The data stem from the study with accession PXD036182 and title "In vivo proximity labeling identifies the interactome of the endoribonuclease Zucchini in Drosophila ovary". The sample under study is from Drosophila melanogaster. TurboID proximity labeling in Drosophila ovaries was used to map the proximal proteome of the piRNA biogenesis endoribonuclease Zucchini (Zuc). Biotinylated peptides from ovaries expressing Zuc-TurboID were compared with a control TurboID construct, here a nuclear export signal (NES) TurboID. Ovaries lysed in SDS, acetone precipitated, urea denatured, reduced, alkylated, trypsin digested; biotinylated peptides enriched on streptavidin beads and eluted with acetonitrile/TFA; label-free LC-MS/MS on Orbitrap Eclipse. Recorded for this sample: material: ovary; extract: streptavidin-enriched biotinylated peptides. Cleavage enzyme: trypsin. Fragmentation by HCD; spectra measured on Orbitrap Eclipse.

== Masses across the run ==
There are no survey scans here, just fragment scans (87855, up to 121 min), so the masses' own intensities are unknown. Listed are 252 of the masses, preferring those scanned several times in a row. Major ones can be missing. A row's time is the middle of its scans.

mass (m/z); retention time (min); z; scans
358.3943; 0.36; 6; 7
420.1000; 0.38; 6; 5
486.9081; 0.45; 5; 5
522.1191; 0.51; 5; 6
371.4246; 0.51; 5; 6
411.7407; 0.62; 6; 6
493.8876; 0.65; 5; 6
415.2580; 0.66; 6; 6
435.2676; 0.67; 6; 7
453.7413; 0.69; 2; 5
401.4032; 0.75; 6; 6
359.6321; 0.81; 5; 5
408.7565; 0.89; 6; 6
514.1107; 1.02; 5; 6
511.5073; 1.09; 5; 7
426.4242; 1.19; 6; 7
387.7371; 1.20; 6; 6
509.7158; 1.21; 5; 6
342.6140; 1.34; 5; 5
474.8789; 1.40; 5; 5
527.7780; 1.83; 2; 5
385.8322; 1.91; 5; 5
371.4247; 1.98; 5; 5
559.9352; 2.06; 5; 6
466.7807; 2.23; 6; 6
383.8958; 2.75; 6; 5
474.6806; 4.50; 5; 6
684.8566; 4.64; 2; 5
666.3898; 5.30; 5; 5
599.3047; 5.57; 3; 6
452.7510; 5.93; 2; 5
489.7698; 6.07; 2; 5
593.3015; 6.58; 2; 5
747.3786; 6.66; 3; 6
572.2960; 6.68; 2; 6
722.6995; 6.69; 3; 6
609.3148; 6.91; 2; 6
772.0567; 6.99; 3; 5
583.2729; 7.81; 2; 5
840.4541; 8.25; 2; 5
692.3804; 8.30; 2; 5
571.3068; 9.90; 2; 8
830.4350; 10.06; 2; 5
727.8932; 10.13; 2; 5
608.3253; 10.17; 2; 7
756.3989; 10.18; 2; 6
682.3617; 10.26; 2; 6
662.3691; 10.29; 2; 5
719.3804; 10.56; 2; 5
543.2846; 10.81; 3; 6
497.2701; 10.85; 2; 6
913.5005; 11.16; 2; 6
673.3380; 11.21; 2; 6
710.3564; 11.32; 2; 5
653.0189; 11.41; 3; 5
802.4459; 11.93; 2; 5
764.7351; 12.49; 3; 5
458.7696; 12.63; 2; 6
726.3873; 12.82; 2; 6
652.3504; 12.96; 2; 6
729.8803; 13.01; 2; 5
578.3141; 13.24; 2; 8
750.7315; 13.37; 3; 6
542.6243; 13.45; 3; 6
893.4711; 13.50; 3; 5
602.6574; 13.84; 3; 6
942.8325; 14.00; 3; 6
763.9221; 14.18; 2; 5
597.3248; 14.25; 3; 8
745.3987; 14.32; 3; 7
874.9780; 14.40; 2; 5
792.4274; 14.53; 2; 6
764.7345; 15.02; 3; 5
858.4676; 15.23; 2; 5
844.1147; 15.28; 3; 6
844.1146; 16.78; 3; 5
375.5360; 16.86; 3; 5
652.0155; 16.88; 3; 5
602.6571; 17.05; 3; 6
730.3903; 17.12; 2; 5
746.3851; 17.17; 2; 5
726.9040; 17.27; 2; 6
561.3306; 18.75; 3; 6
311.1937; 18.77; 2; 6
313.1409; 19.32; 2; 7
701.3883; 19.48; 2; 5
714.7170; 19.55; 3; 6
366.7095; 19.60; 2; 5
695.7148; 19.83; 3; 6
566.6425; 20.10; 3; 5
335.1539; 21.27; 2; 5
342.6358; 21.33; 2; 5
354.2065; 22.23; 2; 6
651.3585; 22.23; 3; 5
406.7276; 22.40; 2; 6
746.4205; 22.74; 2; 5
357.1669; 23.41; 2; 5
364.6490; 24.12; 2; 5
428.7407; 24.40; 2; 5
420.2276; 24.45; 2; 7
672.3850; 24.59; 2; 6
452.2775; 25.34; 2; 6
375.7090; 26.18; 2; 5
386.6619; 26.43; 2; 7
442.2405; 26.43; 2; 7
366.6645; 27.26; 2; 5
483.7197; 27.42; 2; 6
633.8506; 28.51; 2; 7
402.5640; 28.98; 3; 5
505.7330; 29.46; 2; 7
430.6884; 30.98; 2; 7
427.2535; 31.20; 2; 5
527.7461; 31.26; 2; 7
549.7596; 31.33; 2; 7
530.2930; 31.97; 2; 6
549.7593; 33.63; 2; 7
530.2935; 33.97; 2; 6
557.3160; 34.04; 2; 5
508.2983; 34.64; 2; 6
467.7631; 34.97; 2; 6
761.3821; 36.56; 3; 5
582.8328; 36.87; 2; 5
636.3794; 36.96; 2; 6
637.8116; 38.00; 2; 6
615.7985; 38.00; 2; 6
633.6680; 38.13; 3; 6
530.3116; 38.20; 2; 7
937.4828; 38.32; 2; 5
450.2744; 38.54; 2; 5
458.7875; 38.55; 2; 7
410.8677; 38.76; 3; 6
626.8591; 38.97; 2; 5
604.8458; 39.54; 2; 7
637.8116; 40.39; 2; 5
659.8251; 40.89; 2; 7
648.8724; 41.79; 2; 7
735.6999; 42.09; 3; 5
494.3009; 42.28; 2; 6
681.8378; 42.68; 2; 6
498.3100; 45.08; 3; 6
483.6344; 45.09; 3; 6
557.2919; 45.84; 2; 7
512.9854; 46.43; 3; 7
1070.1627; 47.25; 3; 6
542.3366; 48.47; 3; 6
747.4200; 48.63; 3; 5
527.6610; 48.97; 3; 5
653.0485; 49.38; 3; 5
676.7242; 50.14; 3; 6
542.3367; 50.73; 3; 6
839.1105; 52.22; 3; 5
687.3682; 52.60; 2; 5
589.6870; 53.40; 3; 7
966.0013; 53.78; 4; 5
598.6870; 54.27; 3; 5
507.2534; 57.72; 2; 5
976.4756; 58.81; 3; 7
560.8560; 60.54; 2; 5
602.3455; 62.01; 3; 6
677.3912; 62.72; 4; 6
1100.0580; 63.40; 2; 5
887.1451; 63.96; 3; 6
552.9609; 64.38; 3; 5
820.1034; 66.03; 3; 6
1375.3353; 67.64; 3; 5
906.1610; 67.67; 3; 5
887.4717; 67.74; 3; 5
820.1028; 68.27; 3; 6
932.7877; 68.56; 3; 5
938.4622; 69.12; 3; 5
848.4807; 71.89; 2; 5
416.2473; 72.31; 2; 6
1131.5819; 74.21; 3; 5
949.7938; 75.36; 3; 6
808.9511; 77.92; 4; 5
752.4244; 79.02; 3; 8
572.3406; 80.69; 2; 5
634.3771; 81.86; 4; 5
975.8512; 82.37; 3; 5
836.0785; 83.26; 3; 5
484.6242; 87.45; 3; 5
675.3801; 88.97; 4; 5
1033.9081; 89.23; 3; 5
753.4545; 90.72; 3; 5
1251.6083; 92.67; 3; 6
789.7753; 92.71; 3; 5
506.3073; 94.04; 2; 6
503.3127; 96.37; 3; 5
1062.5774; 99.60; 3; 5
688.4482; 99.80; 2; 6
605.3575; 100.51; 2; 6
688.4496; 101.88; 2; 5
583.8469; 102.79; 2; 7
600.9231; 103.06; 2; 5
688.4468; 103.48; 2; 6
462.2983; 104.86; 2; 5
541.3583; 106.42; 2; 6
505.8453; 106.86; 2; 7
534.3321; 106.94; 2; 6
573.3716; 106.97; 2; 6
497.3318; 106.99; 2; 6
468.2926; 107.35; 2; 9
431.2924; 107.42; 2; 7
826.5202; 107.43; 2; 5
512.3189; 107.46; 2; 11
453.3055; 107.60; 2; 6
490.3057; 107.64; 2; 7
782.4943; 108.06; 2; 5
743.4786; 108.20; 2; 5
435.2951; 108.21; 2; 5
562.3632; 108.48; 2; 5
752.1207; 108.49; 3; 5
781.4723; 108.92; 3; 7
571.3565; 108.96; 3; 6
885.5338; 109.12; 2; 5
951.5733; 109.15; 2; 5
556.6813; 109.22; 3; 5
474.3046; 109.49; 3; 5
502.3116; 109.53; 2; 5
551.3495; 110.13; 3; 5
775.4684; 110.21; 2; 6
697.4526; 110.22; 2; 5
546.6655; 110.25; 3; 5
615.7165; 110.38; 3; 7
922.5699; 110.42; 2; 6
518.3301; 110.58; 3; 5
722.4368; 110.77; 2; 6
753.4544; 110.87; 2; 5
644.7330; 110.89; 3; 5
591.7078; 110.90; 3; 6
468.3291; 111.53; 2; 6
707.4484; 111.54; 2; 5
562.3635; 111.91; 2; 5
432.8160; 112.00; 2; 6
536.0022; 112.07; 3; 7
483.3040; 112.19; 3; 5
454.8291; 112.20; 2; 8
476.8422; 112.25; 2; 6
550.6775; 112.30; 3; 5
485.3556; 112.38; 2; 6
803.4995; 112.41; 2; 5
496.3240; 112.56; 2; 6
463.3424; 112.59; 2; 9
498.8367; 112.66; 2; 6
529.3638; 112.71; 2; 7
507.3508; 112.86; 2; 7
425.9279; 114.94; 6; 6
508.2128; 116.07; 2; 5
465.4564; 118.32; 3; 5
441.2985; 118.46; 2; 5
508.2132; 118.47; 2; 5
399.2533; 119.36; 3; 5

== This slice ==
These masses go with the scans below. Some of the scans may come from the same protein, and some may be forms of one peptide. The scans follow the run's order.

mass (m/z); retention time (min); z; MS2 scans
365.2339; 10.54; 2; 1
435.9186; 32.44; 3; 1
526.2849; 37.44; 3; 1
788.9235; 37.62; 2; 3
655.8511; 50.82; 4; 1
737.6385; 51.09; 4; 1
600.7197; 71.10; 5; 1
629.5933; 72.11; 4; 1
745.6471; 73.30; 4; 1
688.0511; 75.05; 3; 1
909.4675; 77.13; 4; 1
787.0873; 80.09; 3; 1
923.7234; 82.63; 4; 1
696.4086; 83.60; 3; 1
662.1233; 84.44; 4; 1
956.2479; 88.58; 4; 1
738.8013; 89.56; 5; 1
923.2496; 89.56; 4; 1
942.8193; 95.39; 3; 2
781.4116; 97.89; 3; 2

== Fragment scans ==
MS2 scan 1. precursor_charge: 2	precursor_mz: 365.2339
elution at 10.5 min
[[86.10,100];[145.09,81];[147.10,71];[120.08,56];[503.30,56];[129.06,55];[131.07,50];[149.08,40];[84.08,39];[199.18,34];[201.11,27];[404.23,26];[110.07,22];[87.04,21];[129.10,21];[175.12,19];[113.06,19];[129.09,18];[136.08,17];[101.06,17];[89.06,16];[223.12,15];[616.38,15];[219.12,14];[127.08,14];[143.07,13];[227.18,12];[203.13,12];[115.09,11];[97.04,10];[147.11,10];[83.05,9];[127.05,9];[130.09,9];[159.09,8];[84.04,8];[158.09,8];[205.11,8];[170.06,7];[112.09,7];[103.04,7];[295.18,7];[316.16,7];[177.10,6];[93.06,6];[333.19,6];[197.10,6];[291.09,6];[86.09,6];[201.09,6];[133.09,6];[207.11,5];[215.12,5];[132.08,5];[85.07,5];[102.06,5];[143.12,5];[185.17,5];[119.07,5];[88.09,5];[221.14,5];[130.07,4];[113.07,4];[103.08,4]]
Assignment: ILVATGR [0.90]
Source protein: T-complex protein 1 subunit beta (CCT2, Q9W392)
Fragment matches:
  86.10 immonium L/I
  112.09 immonium R-NH3
  158.09 y1-NH3
  175.12 y1
  199.18 a2
  215.12 y2-NH3
  227.18 b2
  316.16 y3-NH3
  333.19 y3
  404.23 y4
  503.30 y5
  616.38 y6

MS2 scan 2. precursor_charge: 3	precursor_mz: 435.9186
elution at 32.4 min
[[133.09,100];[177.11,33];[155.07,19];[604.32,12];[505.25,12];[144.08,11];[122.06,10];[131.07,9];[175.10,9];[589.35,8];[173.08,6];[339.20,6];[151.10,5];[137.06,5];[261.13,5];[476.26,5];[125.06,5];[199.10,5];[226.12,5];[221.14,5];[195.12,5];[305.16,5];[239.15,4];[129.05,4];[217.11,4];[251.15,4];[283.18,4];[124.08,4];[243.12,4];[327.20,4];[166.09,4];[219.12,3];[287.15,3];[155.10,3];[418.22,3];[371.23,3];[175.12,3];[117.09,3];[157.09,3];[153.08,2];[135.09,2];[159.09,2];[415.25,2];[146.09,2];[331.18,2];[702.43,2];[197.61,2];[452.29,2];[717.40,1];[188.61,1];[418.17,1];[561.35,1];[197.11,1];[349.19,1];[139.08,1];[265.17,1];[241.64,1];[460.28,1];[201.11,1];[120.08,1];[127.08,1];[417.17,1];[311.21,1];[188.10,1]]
Assignment: LHPQIIVSGWR [0.90]
Source protein: T-complex protein 1 subunit beta (CCT2, Q9W392)
Fragment matches:
  159.09 immonium W
  175.12 y1
  251.15 b2
  418.22 y3
  476.26 b4
  505.25 y4
  561.35 a5
  589.35 b5
  604.32 y5
  702.43 b6
  717.40 y6

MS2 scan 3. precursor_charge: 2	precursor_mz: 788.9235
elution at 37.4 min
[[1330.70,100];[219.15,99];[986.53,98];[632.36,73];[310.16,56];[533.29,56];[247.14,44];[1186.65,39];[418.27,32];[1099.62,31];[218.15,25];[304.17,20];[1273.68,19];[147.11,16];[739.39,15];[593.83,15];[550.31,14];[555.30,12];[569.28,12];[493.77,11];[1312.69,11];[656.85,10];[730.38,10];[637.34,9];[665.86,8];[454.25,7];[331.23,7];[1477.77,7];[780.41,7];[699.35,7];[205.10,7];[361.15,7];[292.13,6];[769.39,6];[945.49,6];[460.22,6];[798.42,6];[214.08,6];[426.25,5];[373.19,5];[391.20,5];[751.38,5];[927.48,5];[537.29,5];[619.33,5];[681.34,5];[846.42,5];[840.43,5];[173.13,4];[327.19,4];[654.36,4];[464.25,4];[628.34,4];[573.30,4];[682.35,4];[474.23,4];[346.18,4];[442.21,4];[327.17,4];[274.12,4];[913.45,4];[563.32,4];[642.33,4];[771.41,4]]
Assignment: VFGSSIK[Biotin]VDSLAK [0.90]
Source protein: T-complex protein 1 subunit beta (CCT2, Q9W392)
Fragment matches:
  147.11 y1
  205.10 int FG
  218.15 y2
  219.15 a2
  247.14 b2
  274.12 int FGS-H2O
  292.13 int FGS
  304.17 b3
  331.23 y3
  373.19 b4-H2O
  391.20 b4
  418.27 y4
  426.25 int K[Biotin]V-CO
  454.25 int K[Biotin]V
  460.22 b5-H2O
  493.77 y7 2+
  533.29 y5
  537.29 int SIK[Biotin]-H2O
  550.31 y8 2+
  555.30 int SIK[Biotin]
  569.28 int K[Biotin]VD
  573.30 b6-H2O
  593.83 y9 2+
  628.34 y10-H2O 2+
  632.36 y6
  637.34 y10 2+
  642.33 int SSIK[Biotin]
  654.36 int SIK[Biotin]V
  656.85 y11-H2O 2+
  665.86 y11 2+
  682.35 int IK[Biotin]VD
  730.38 y12-H2O 2+
  739.39 y12 2+
  780.41 parent-NH3 2+
  927.48 b7-H2O
  945.49 b7
  986.53 y7
  1099.62 y8
  1186.65 y9
  1273.68 y10
  1312.69 y11-H2O
  1330.70 y11
  1477.77 y12

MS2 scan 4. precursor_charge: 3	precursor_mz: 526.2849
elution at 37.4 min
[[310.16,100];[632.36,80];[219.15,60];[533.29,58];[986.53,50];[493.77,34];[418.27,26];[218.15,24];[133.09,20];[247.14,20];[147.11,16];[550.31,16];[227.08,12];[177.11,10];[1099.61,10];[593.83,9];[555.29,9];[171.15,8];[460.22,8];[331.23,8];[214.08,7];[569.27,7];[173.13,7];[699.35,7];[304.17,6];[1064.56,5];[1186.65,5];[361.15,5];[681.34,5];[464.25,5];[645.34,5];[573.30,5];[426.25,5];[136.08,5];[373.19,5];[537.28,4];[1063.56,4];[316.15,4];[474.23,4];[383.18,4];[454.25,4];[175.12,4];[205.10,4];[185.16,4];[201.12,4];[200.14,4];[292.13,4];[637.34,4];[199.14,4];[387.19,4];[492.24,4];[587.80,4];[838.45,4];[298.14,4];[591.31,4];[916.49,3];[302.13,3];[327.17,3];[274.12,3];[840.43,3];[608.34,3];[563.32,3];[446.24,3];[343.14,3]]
Same neutral mass as scan 3, at another charge and at about the same time. The peaks in common include that scan's y6, y7, y7 2+, y8, y8 2+, y9, y9 2+ and y10 2+.
Assignment: VFGSSIK[Biotin]VDSLAK [0.90]
Source protein: T-complex protein 1 subunit beta (CCT2, Q9W392)
Fragment matches:
  147.11 y1
  200.14 y2-H2O
  201.12 y2-NH3
  205.10 int FG
  218.15 y2
  219.15 a2
  247.14 b2
  274.12 int FGS-H2O
  292.13 int FGS
  298.14 int DSL-H2O
  302.13 int VDS
  304.17 b3
  316.15 int DSL
  331.23 y3
  373.19 b4-H2O
  387.19 int DSLA
  418.27 y4
  426.25 int K[Biotin]V-CO
  454.25 int K[Biotin]V
  460.22 b5-H2O
  493.77 y7 2+
  533.29 y5
  537.28 int SIK[Biotin]-H2O
  550.31 y8 2+
  555.29 int SIK[Biotin]
  563.32 a6
  569.27 int K[Biotin]VD
  573.30 b6-H2O
  591.31 b6
  593.83 y9 2+
  632.36 y6
  637.34 y10 2+
  986.53 y7
  1099.61 y8
  1186.65 y9

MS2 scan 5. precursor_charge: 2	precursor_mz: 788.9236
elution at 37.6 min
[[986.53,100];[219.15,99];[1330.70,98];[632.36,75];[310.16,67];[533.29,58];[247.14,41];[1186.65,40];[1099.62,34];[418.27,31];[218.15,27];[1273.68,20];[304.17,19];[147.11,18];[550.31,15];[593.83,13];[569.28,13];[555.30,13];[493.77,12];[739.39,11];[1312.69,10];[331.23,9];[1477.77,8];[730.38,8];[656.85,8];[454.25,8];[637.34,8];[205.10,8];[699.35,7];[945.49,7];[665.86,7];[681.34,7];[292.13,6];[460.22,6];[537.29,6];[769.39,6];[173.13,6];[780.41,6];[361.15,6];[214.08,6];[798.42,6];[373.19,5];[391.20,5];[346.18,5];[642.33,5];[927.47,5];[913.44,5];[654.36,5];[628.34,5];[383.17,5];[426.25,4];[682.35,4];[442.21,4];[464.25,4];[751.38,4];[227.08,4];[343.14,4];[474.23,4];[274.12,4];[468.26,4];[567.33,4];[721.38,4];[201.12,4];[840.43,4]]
The same precursor as scan 3 and at about the same time. Shared peaks include that scan's y9, y9 2+, y10, y10 2+, y11, y11 2+, y12 and y12 2+.
Assignment: VFGSSIK[Biotin]VDSLAK [0.90]
Source protein: T-complex protein 1 subunit beta (CCT2, Q9W392)
Fragment matches:
  147.11 y1
  201.12 y2-NH3
  205.10 int FG
  218.15 y2
  219.15 a2
  247.14 b2
  274.12 int FGS-H2O
  292.13 int FGS
  304.17 b3
  331.23 y3
  373.19 b4-H2O
  391.20 b4
  418.27 y4
  426.25 int K[Biotin]V-CO
  454.25 int K[Biotin]V
  460.22 b5-H2O
  468.26 int IK[Biotin]
  493.77 y7 2+
  533.29 y5
  537.29 int SIK[Biotin]-H2O
  550.31 y8 2+
  555.30 int SIK[Biotin]
  567.33 int IK[Biotin]V
  569.28 int K[Biotin]VD
  593.83 y9 2+
  628.34 y10-H2O 2+
  632.36 y6
  637.34 y10 2+
  642.33 int SSIK[Biotin]
  654.36 int SIK[Biotin]V
  656.85 y11-H2O 2+
  665.86 y11 2+
  730.38 y12-H2O 2+
  739.39 y12 2+
  780.41 parent-NH3 2+
  927.47 b7-H2O
  945.49 b7
  986.53 y7
  1099.62 y8
  1186.65 y9
  1273.68 y10
  1312.69 y11-H2O
  1330.70 y11
  1477.77 y12

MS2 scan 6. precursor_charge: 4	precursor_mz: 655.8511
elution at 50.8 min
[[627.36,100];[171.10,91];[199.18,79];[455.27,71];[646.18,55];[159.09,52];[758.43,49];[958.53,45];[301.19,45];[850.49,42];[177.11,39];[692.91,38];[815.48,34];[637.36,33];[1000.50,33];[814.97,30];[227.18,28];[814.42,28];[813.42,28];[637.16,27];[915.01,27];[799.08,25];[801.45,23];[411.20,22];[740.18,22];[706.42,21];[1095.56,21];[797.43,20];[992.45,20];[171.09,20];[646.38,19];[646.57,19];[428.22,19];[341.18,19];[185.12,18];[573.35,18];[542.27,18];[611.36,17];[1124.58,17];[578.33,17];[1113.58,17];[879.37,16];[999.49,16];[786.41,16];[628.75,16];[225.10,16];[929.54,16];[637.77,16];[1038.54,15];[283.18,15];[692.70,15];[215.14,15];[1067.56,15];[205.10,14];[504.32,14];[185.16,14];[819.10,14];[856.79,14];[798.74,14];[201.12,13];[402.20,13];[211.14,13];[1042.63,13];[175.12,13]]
Assignment: IIFGGGC[Carbamidomethyl]SEALMATAVLKKAAETPGK [0.99]
Source protein: T-complex protein 1 subunit beta (CCT2, Q9W392)
Fragment matches:
  199.18 a2
  227.18 b2
  283.18 y3-H2O
  301.19 y3
  692.70 y20 3+
  692.91 y14 2+
  758.43 y15 2+
  798.74 y24 3+
  799.08 y24 3+ iso1
  801.45 y8
  814.97 y16 2+
  815.48 y16 2+ iso1
  850.49 y17 2+
  915.01 y18 2+
  929.54 y9
  958.53 y19 2+
  992.45 b10
  1038.54 y20 2+
  1042.63 y10
  1095.56 y22 2+

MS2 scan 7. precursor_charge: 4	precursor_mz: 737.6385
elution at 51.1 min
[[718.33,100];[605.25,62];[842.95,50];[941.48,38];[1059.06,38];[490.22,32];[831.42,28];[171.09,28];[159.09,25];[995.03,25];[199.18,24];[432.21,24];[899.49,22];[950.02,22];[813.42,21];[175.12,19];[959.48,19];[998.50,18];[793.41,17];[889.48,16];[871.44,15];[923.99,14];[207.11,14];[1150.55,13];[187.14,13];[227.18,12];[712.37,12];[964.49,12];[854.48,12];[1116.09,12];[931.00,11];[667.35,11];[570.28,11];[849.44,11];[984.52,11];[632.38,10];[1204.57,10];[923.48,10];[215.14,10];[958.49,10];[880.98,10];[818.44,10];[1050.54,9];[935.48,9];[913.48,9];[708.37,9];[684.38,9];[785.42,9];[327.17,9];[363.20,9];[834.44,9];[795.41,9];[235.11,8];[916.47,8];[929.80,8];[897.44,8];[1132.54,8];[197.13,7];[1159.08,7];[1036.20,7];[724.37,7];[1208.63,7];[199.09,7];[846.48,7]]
Assignment: FSGVKLGEAC[Carbamidomethyl]TIVIRGATQQILDEADR [0.99]
Source protein: T-complex protein 1 subunit beta (CCT2, Q9W392)
Fragment matches:
  175.12 y1
  187.14 int TI-CO
  197.13 int TI-H2O
  199.18 int IL-CO
  207.11 a2
  215.14 int TI
  227.18 int IL
  235.11 b2
  490.22 y4
  605.25 y5
  632.38 b6
  718.33 y6
  793.41 y14 2+
  818.44 b8
  831.42 y7
  834.44 y15-NH3 2+
  842.95 y15 2+
  889.48 b9
  899.49 y16 2+
  931.00 b18 2+
  950.02 y17 2+
  959.48 y8
  995.03 b19 2+
  1050.54 b20-NH3 2+
  1059.06 b20 2+
  1132.54 b11-H2O
  1150.55 b11

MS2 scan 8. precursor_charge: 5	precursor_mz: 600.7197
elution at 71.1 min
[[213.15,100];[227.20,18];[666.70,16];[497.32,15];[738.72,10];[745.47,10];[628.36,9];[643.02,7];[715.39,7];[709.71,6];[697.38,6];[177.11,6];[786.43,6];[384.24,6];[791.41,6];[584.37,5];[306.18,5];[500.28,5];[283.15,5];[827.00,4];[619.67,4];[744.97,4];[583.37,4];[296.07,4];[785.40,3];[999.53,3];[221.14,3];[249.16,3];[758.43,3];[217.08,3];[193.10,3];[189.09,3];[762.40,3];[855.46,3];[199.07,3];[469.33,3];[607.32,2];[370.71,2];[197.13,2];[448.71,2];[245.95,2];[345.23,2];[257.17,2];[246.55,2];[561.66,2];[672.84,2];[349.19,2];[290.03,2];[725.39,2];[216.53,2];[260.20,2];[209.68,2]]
Assignment: RQVLMSASEAAEMILRVDNIIRC[Carbamidomethyl]APR [0.90]
Source protein: T-complex protein 1 subunit beta (CCT2, Q9W392)
Fragment matches:
  249.16 b4 2+
  257.17 a2
  349.19 b6-H2O 2+
  384.24 b3
  469.33 a4
  497.32 b4
  500.28 y8 2+
  628.36 b5
  643.02 y16 3+
  666.70 y17 3+
  697.38 b6-H2O
  709.71 y18 3+
  715.39 b6
  738.72 y19 3+
  758.43 a7
  762.40 y20 3+
  786.43 b7
  791.41 y21 3+
  855.46 b8-H2O

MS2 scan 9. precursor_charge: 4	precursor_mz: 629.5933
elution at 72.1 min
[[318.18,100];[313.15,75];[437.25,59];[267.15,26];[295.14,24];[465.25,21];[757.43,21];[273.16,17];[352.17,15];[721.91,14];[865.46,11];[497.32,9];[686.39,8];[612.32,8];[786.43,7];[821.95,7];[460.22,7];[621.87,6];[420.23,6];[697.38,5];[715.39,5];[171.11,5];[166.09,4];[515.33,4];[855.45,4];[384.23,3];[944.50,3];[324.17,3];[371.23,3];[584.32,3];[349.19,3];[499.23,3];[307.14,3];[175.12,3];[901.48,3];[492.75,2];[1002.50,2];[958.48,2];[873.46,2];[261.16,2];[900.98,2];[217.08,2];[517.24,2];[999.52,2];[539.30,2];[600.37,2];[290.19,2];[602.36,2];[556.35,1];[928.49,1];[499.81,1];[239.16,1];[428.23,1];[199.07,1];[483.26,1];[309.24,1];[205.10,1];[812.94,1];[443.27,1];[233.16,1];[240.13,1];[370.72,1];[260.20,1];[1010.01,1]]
Against scan 8, the neutral mass is about 484.22 Da lighter. Shared peaks include that scan's b3, b4, b6 and b7.
Assignment: RQVLMSASEAAEMILRVDNIIR [0.99]
Source protein: T-complex protein 1 subunit beta (CCT2, Q9W392)
Fragment matches:
  175.12 y1
  349.19 b6-H2O 2+
  384.23 b3
  428.23 b8-H2O 2+
  443.27 y7 2+
  492.75 b9-H2O 2+
  497.32 b4
  499.81 y8 2+
  515.33 y4
  556.35 y9 2+
  621.87 y10 2+
  686.39 y11 2+
  697.38 b6-H2O
  715.39 b6
  721.91 y12 2+
  757.43 y13 2+
  786.43 b7
  812.94 y14-H2O 2+
  821.95 y14 2+
  855.45 b8-H2O
  865.46 y15 2+
  873.46 b8
  900.98 y16 2+
  901.48 y16 2+ iso1
  944.50 y17 2+
  1002.50 b9
  1010.01 y18 2+

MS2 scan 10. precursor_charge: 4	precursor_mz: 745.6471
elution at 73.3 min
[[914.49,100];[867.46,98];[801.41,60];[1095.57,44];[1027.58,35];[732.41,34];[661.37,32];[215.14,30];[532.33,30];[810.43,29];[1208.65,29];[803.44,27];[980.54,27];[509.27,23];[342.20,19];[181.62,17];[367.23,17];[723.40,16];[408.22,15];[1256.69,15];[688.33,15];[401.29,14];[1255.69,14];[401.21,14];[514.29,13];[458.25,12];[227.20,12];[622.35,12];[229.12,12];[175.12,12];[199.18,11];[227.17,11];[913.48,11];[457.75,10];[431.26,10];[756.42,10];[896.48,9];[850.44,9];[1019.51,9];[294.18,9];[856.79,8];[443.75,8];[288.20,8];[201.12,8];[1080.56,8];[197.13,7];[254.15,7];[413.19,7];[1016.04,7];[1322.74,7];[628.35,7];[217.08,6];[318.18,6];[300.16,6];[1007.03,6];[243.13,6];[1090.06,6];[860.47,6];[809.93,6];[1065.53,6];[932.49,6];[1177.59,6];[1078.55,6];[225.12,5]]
Assignment: ELGITESFAVKRQVLMSASEAAEMILR [0.99]
Source protein: T-complex protein 1 subunit beta (CCT2, Q9W392)
Fragment matches:
  175.12 y1
  215.14 a2
  225.12 b2-H2O
  243.13 b2
  288.20 y2
  300.16 b3
  318.18 int FAV
  401.29 y3
  514.29 b5
  532.33 y4
  661.37 y5
  732.41 y6
  803.44 y7
  932.49 y8
  1016.04 b19-NH3 2+
  1019.51 y9
  1080.56 b20-NH3 2+
  1177.59 y11
Likely co-fragmented peptide: SAKAASGDLIIIDLGSTLTNFK, charge 3, m/z 745.75; its peaks: y2 294.18, y3 408.22, y4 509.27, y5 622.35, b8 688.33, y6 723.40, b9 801.41, y7 810.43, y8 867.46, b10 914.49, y9 980.54, b11 1027.58, y10 1095.57, y11 1208.65, b13 1255.69

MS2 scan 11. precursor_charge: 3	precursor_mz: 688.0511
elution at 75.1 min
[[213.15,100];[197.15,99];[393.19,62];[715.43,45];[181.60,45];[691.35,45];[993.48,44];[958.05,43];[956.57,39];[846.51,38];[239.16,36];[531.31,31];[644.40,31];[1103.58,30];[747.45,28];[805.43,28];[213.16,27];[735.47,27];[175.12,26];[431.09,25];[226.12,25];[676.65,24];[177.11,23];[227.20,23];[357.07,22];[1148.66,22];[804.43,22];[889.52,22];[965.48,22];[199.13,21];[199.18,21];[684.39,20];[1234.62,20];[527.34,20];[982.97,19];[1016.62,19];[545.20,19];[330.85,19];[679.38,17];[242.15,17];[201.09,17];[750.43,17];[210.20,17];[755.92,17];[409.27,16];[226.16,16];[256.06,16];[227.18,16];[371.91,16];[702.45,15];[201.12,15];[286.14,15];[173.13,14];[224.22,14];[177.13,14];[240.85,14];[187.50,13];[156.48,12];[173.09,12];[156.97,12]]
Assignment: AEMARLSSFIGAIAIGDLVK [0.90]
Source protein: T-complex protein 1 subunit beta (CCT2, Q9W392)
Fragment matches:
  173.09 a2
  201.09 b2
  531.31 y5
  644.40 y6
  715.43 y7
  956.57 y10
  965.48 a9
  993.48 b9
  1234.62 b12

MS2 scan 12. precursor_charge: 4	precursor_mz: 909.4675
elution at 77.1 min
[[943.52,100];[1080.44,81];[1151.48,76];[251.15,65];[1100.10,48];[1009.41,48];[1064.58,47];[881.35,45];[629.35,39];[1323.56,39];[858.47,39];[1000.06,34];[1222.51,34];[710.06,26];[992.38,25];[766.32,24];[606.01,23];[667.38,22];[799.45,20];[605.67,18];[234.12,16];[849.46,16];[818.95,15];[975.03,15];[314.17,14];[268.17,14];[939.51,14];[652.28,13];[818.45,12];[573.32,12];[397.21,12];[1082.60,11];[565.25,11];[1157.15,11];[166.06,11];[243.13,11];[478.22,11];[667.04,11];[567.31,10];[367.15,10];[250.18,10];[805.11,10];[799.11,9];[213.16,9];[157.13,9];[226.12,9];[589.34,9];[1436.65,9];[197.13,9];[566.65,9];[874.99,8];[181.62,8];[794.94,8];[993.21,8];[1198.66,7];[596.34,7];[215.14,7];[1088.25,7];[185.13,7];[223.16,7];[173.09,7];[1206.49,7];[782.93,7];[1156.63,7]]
Assignment: LHPQIIVSGWRQATQVALEALTAAAQDNSSSDEK [0.99]
Source protein: T-complex protein 1 subunit beta (CCT2, Q9W392)
Fragment matches:
  157.13 int AL-CO
  173.09 int AT
  185.13 int AL
  197.13 int LT-H2O
  213.16 int IV
  215.14 int LT
  223.16 a2
  226.12 int PQ
  243.13 int LE
  251.15 b2
  314.17 int ALE
  478.22 y4
  565.25 y5
  589.34 b5
  605.67 b16 3+
  606.01 b16 3+ iso1
  629.35 b17 3+
  652.28 y6
  667.04 b18 3+
  667.38 b18 3+ iso1
  710.06 b19 3+
  766.32 y7
  805.11 b22 3+
  849.46 b15-H2O 2+
  858.47 b15 2+
  881.35 y8
  943.52 b17 2+
  992.38 y9-NH3
  1000.06 b18 2+
  1009.41 y9
  1064.58 b19 2+
  1080.44 y10
  1100.10 b20 2+
  1151.48 y11
  1156.63 b21 2+
  1198.66 b22-NH3 2+
  1222.51 y12
  1323.56 y13
  1436.65 y14

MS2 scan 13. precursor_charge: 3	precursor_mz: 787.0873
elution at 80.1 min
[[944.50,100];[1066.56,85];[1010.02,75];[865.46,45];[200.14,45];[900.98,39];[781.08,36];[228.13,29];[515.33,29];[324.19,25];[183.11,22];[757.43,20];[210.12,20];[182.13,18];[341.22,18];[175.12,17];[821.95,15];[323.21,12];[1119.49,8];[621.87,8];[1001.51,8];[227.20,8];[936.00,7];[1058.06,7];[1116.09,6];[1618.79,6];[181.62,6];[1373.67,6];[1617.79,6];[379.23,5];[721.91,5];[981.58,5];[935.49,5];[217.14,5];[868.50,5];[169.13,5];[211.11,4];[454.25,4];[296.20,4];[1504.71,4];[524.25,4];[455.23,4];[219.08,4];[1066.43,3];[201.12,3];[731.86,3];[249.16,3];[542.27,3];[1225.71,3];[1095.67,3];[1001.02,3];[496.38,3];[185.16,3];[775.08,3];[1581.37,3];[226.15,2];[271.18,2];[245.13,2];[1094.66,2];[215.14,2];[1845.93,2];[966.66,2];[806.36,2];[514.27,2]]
Compared with scan 9, the neutral mass is about 156.10 Da lighter. The peaks in common include that scan's y4, y10 2+, y12 2+, y13 2+, y14 2+, y16 2+, y17 2+ and y18 2+. Moved by the same mass: scan 9's b3 to 228.13 (b2 here), b4 to 341.22 (b3 here).
Assignment: QVLMSASEAAEMILRVDNIIR [0.99]
Source protein: T-complex protein 1 subunit beta (CCT2, Q9W392)
Fragment matches:
  175.12 y1
  200.14 a2
  210.12 b2-H2O
  211.11 b2-NH3
  217.14 int LM-CO
  219.08 int MS
  228.13 b2
  245.13 int LM
  271.18 y2-NH3
  323.21 b3-H2O
  324.19 b3-NH3
  341.22 b3
  454.25 b4-H2O
  455.23 b4-NH3
  515.33 y4
  542.27 b5-NH3
  621.87 y10 2+
  721.91 y12 2+
  757.43 y13 2+
  781.08 parent-H2O 3+
  821.95 y14 2+
  868.50 y7-NH3
  900.98 y16 2+
  935.49 y17-H2O 2+
  936.00 y17-H2O 2+ iso1
  944.50 y17 2+
  981.58 y8-NH3
  1001.02 y18-H2O 2+
  1001.51 y18-NH3 2+
  1010.02 y18 2+
  1066.56 y19 2+
  1094.66 y9-NH3
  1095.67 y9-NH3 iso1
  1116.09 y20 2+
  1225.71 y10-NH3

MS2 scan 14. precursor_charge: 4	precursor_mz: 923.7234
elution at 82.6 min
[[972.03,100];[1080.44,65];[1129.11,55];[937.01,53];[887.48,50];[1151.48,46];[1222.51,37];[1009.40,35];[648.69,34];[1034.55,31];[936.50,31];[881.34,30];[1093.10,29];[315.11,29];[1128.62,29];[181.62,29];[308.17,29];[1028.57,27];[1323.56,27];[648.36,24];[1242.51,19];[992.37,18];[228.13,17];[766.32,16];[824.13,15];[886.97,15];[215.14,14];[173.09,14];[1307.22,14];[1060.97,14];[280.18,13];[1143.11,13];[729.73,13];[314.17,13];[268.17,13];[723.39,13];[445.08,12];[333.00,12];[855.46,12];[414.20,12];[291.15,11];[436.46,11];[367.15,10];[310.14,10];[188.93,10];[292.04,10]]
Assignment: LH[Carbamidomethyl]PQIIVSGWRQATQVALEALTAAAQDNSSSDEK [0.35]
Source protein: T-complex protein 1 subunit beta (CCT2, Q9W392), if the peptide is right
Fragment matches:
  173.09 int AT
  215.14 int LT
  228.13 int QV
  280.18 a2
  308.17 b2
  314.17 int ALE
  648.36 b17 3+
  648.69 b17 3+ iso1
  766.32 y7
  824.13 b22 3+
  881.34 y8
  886.97 b15 2+
  936.50 b16 2+
  937.01 b16 2+ iso1
  972.03 b17 2+
  992.37 y9-NH3
  1009.40 y9
  1028.57 b18 2+
  1080.44 y10
  1093.10 b19 2+
  1128.62 b20 2+
  1129.11 b20 2+ iso1
  1151.48 y11
  1222.51 y12
  1323.56 y13

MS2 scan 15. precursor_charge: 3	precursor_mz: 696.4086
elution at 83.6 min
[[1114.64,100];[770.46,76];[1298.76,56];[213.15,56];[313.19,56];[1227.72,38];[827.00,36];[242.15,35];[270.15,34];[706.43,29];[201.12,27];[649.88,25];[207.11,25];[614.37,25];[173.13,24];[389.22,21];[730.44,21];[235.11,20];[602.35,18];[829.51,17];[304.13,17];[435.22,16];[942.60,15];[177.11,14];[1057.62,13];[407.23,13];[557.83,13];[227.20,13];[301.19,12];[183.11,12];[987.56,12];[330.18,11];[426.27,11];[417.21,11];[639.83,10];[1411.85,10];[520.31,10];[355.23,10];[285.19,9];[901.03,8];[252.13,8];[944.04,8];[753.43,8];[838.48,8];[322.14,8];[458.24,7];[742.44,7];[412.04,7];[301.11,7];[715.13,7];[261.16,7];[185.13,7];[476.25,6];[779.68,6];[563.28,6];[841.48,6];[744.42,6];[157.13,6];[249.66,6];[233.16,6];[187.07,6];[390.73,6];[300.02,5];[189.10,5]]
Assignment: LSSFIGAIAIGDLVKSTLGPK [0.99]
Source protein: T-complex protein 1 subunit beta (CCT2, Q9W392)
Fragment matches:
  157.13 int AI-CO
  173.13 a2
  183.11 b2-H2O
  185.13 int AI
  201.12 b2
  207.11 int SF-CO
  233.16 int FI-CO
  235.11 int SF
  242.15 int IGA
  261.16 int FI
  270.15 b3-H2O
  301.19 y3
  304.13 int SSF-H2O
  313.19 int GAIA
  322.14 int SSF
  355.23 int IGAI
  389.22 int FIGA
  407.23 a4
  417.21 b4-H2O
  435.22 b4
  520.31 y10-H2O 2+
  557.83 y11 2+
  602.35 y6
  614.37 y12 2+
  649.88 y13 2+
  706.43 y14 2+
  730.44 y7
  770.46 y16 2+
  827.00 y17 2+
  829.51 y8
  942.60 y9
  944.04 y19 2+
  987.56 y20 2+
  1057.62 y10
  1114.64 y11
  1227.72 y12
  1298.76 y13
  1411.85 y14

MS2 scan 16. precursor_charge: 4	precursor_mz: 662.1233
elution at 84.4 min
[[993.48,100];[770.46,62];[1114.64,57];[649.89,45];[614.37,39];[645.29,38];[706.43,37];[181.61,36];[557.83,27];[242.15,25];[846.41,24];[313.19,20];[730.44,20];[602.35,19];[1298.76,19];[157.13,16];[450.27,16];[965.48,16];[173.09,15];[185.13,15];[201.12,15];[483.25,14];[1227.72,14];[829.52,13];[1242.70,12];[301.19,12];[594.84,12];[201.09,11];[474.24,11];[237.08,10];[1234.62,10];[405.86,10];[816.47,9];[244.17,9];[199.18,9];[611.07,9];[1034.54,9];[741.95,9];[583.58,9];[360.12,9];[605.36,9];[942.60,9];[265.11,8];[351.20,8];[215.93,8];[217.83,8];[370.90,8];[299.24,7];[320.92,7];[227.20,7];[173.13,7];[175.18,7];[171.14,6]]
Against scan 15, this peptide measures about 558.26 Da heavier. Shared peaks include that scan's y11, y11 2+, y12, y12 2+, y13, y13 2+, y14 2+ and y16 2+. Moved by the same mass: that scan's b4 to 993.48 (b9 here).
Assignment: AEMARLSSFIGAIAIGDLVKSTLGPK [0.99]
Source protein: T-complex protein 1 subunit beta (CCT2, Q9W392)
Fragment matches:
  157.13 int AI-CO
  173.09 a2
  173.13 int LS-CO
  185.13 int AI
  201.09 b2
  201.12 int LS
  242.15 int IGA
  244.17 y2
  301.19 y3
  313.19 int GAIA
  557.83 y11 2+
  602.35 y6
  605.36 y12-H2O 2+
  614.37 y12 2+
  649.89 y13 2+
  706.43 y14 2+
  730.44 y7
  741.95 y15 2+
  770.46 y16 2+
  829.52 y8
  846.41 b8
  942.60 y9
  965.48 a9
  993.48 b9
  1114.64 y11
  1227.72 y12
  1234.62 b12
  1298.76 y13

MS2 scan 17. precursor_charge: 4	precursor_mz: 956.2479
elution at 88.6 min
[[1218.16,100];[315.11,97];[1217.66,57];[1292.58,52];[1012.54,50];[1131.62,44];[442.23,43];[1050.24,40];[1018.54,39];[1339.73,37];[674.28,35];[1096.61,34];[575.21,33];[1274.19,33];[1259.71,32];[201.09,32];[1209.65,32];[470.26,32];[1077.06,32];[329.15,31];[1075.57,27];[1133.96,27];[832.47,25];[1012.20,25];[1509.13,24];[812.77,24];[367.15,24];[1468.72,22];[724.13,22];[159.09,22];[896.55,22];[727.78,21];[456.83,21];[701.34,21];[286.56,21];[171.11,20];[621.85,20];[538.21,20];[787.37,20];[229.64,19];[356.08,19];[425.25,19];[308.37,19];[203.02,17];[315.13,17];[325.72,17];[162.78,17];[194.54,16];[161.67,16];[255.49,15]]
Assignment: LGEC[Carbamidomethyl]DVIEQVMIGEDTLLRFSGVKLGEAC[Carbamidomethyl]TIVIR isolated at M+1 [0.90]
Source protein: T-complex protein 1 subunit beta (CCT2, Q9W392)
Fragment matches:
  171.11 b2
  470.26 int VIEQ
  575.21 b5
  621.85 y11-NH3 2+
  674.28 b6
  787.37 b7
  832.47 y7
  1012.20 y27 3+
  1012.54 y27 3+ iso1
  1018.54 y9
  1131.62 y10
  1217.66 y22 2+
  1218.16 y22 2+ iso1
  1259.71 y11
  1274.19 y23 2+
  1339.73 y24 2+

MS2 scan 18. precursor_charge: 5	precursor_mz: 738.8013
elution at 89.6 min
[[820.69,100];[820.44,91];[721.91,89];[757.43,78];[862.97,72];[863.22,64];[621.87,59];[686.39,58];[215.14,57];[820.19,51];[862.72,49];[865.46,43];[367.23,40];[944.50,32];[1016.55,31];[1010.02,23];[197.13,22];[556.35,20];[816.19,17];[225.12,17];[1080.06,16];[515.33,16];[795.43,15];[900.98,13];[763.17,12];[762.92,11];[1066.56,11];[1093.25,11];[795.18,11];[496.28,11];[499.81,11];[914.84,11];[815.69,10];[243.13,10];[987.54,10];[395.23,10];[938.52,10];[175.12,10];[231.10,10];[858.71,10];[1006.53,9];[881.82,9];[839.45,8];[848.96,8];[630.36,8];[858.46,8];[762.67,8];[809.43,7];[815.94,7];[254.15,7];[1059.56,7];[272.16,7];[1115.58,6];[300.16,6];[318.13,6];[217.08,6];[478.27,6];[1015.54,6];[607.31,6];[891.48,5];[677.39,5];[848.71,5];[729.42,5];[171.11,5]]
Against scan 10, the neutral mass is about 710.41 Da heavier. Shared peaks include scan 10's b2, b3 and y1.
Assignment: ELGITESFAVKRQVLMSASEAAEMILRVDNIIR [0.99]
Source protein: T-complex protein 1 subunit beta (CCT2, Q9W392)
Fragment matches:
  171.11 int LG
  175.12 y1
  215.14 a2
  217.08 int ES
  225.12 b2-H2O
  231.10 int TE
  243.13 b2
  272.16 a3
  300.16 b3
  318.13 int TES
  395.23 b4-H2O
  496.28 b5-H2O
  499.81 y8 2+
  515.33 y4
  556.35 y9 2+
  621.87 y10 2+
  630.36 y5
  677.39 y11-H2O 2+
  686.39 y11 2+
  721.91 y12 2+
  729.42 y6
  757.43 y13 2+
  865.46 y15 2+
  881.82 y23 3+
  900.98 y16 2+
  914.84 y24 3+
  938.52 y25 3+
  944.50 y17 2+
  987.54 y26 3+
  1010.02 y18 2+
  1015.54 b19-H2O 2+
  1016.55 y27 3+
  1059.56 y28 3+
  1066.56 y19 2+
  1080.06 b20-H2O 2+
  1093.25 y29 3+
  1115.58 b21-H2O 2+

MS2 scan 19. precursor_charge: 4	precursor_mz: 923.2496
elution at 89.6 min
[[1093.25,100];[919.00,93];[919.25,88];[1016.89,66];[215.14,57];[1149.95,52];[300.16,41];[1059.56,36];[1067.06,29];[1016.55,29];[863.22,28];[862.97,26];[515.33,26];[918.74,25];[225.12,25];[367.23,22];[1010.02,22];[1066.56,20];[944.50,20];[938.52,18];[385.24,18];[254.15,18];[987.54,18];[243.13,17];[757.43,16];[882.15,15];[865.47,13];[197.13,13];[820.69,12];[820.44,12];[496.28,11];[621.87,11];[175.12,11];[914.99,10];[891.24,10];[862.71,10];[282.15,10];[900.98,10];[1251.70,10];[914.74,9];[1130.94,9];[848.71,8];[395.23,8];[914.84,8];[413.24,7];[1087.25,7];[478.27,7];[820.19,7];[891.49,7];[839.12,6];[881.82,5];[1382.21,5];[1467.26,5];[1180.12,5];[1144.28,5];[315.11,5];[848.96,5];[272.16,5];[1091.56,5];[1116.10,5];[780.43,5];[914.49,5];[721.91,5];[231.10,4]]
Same neutral mass as scan 18, in a different charge state and at about the same time. Shared peaks include scan 18's y19 2+, y23 3+, y24 3+, y25 3+, y26 3+, y27 3+, y28 3+ and y29 3+.
Assignment: ELGITESFAVKRQVLMSASEAAEMILRVDNIIR [0.99]
Source protein: T-complex protein 1 subunit beta (CCT2, Q9W392)
Fragment matches:
  175.12 y1
  215.14 a2
  225.12 b2-H2O
  231.10 int TE
  243.13 b2
  272.16 a3
  282.15 b3-H2O
  300.16 b3
  385.24 a4
  395.23 b4-H2O
  413.24 b4
  496.28 b5-H2O
  515.33 y4
  621.87 y10 2+
  721.91 y12 2+
  757.43 y13 2+
  839.12 y22 3+
  862.71 y31 4+
  862.97 y31 4+ iso1
  863.22 y31 4+ iso2
  865.47 y15 2+
  881.82 y23 3+
  882.15 y23 3+ iso1
  900.98 y16 2+
  914.84 y24 3+
  918.74 parent-H2O 4+
  919.00 parent-NH3 4+
  919.25 parent-NH3 4+ iso1
  938.52 y25 3+
  944.50 y17 2+
  987.54 y26 3+
  1010.02 y18 2+
  1016.55 y27 3+
  1016.89 y27 3+ iso1
  1059.56 y28 3+
  1066.56 y19 2+
  1067.06 y19 2+ iso1
  1093.25 y29 3+
  1116.10 y20 2+
  1130.94 y30 3+
  1149.95 y31 3+
  1180.12 y21 2+

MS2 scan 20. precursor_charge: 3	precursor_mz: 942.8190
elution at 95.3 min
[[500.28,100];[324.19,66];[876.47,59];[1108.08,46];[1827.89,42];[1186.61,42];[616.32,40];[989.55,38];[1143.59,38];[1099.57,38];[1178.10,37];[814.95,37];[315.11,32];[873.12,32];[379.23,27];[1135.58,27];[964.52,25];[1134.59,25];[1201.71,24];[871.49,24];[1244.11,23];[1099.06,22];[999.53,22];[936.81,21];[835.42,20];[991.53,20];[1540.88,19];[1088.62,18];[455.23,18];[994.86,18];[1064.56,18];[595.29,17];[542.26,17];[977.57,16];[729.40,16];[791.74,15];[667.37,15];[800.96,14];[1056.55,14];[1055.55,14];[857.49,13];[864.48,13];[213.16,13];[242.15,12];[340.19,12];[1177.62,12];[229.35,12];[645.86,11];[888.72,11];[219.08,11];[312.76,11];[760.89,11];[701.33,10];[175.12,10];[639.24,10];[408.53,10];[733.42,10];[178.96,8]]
Compared with scan 8, this peptide measures about 173.13 Da lighter. Recurring here: scan 8's y8 2+. Shifted by that mass: scan 8's b4 to 324.19 (b3 here), b5 to 455.23 (b4 here), b6 to 542.26 (b5 here).
Assignment: [Gln->pyro-Glu]-QVLMSASEAAEMILRVDNIIRC[Carbamidomethyl]APR [0.60]
Source protein: T-complex protein 1 subunit beta (CCT2, Q9W392), if the peptide is right
Fragment matches:
  175.12 y1
  324.19 b3
  455.23 b4
  500.28 y8 2+
  542.26 b5
  595.29 b6-H2O
  936.81 parent-H2O 3+
  1055.55 y18-NH3 2+
  1099.06 y19-NH3 2+
  1099.57 y19-NH3 2+ iso1
  1134.59 y20-NH3 2+
  1178.10 y21-NH3 2+
  1186.61 y21 2+
  1827.89 b17

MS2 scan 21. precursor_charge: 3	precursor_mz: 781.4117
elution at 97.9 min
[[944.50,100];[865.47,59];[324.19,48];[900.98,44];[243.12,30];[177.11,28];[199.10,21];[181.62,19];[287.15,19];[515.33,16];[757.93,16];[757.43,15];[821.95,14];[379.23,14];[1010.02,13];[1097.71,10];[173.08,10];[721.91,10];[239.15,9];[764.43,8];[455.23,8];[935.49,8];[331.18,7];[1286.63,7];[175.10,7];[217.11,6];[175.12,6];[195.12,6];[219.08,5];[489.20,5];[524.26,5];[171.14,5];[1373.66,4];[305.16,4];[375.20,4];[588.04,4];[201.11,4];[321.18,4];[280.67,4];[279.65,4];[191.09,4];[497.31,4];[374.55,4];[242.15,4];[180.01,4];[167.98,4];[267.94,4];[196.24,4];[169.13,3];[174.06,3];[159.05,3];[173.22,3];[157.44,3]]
Compared with scan 13, the neutral mass is about 17.03 Da lighter. Recurring here: that scan's y1, y4, y12 2+, y13 2+, y14 2+, y16 2+, y17 2+ and y18 2+. Shifted by that mass: scan 13's b3 to 324.19.
Assignment: [Gln->pyro-Glu]-QVLMSASEAAEMILRVDNIIR [0.90]
Source protein: T-complex protein 1 subunit beta (CCT2, Q9W392)
Fragment matches:
  175.12 y1
  191.09 int MS-CO
  219.08 int MS
  324.19 b3
  455.23 b4
  515.33 y4
  524.26 b5-H2O
  721.91 y12 2+
  757.43 y13 2+
  757.93 y13 2+ iso1
  821.95 y14 2+
  865.47 y15 2+
  900.98 y16 2+
  935.49 y17-H2O 2+
  944.50 y17 2+
  1010.02 y18 2+

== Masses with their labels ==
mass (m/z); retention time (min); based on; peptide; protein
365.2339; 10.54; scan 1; ILVATGR; CCT2
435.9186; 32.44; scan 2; LHPQIIVSGWR; CCT2
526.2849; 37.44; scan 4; VFGSSIK[Biotin]VDSLAK; CCT2
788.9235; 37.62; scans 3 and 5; VFGSSIK[Biotin]VDSLAK; CCT2
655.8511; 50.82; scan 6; IIFGGGC[Carbamidomethyl]SEALMATAVLKKAAETPGK; CCT2
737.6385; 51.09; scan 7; FSGVKLGEAC[Carbamidomethyl]TIVIRGATQQILDEADR; CCT2
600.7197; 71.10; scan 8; RQVLMSASEAAEMILRVDNIIRC[Carbamidomethyl]APR; CCT2
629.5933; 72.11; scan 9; RQVLMSASEAAEMILRVDNIIR; CCT2
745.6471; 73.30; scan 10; ELGITESFAVKRQVLMSASEAAEMILR; CCT2
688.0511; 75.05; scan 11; AEMARLSSFIGAIAIGDLVK; CCT2
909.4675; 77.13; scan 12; LHPQIIVSGWRQATQVALEALTAAAQDNSSSDEK; CCT2
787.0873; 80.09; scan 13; QVLMSASEAAEMILRVDNIIR; CCT2
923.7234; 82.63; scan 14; LH[Carbamidomethyl]PQIIVSGWRQATQVALEALTAAAQDNSSSDEK (only a guess); CCT2, if the peptide is right
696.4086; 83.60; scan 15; LSSFIGAIAIGDLVKSTLGPK; CCT2
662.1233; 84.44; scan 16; AEMARLSSFIGAIAIGDLVKSTLGPK; CCT2
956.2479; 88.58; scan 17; LGEC[Carbamidomethyl]DVIEQVMIGEDTLLRFSGVKLGEAC[Carbamidomethyl]TIVIR isolated at M+1; CCT2
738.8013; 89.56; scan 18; ELGITESFAVKRQVLMSASEAAEMILRVDNIIR; CCT2
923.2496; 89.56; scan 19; ELGITESFAVKRQVLMSASEAAEMILRVDNIIR; CCT2
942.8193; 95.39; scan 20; [Gln->pyro-Glu]-QVLMSASEAAEMILRVDNIIRC[Carbamidomethyl]APR (uncertain); CCT2, if the peptide is right
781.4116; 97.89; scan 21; [Gln->pyro-Glu]-QVLMSASEAAEMILRVDNIIR; CCT2

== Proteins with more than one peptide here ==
- Scans 1, 2, 3, 4, 5, 6, 7, 8, 9, 10, 11, 12, 13, 15, 16, 17, 18, 19 and 21: 15 peptides of T-complex protein 1 subunit beta (CCT2, Q9W392). These scans cover residues 20-45, 50-56, 121-154, 251-263, 343-388, 406-431 and 490-526 of its 535 residues. Scans 14 and 20 may belong here too.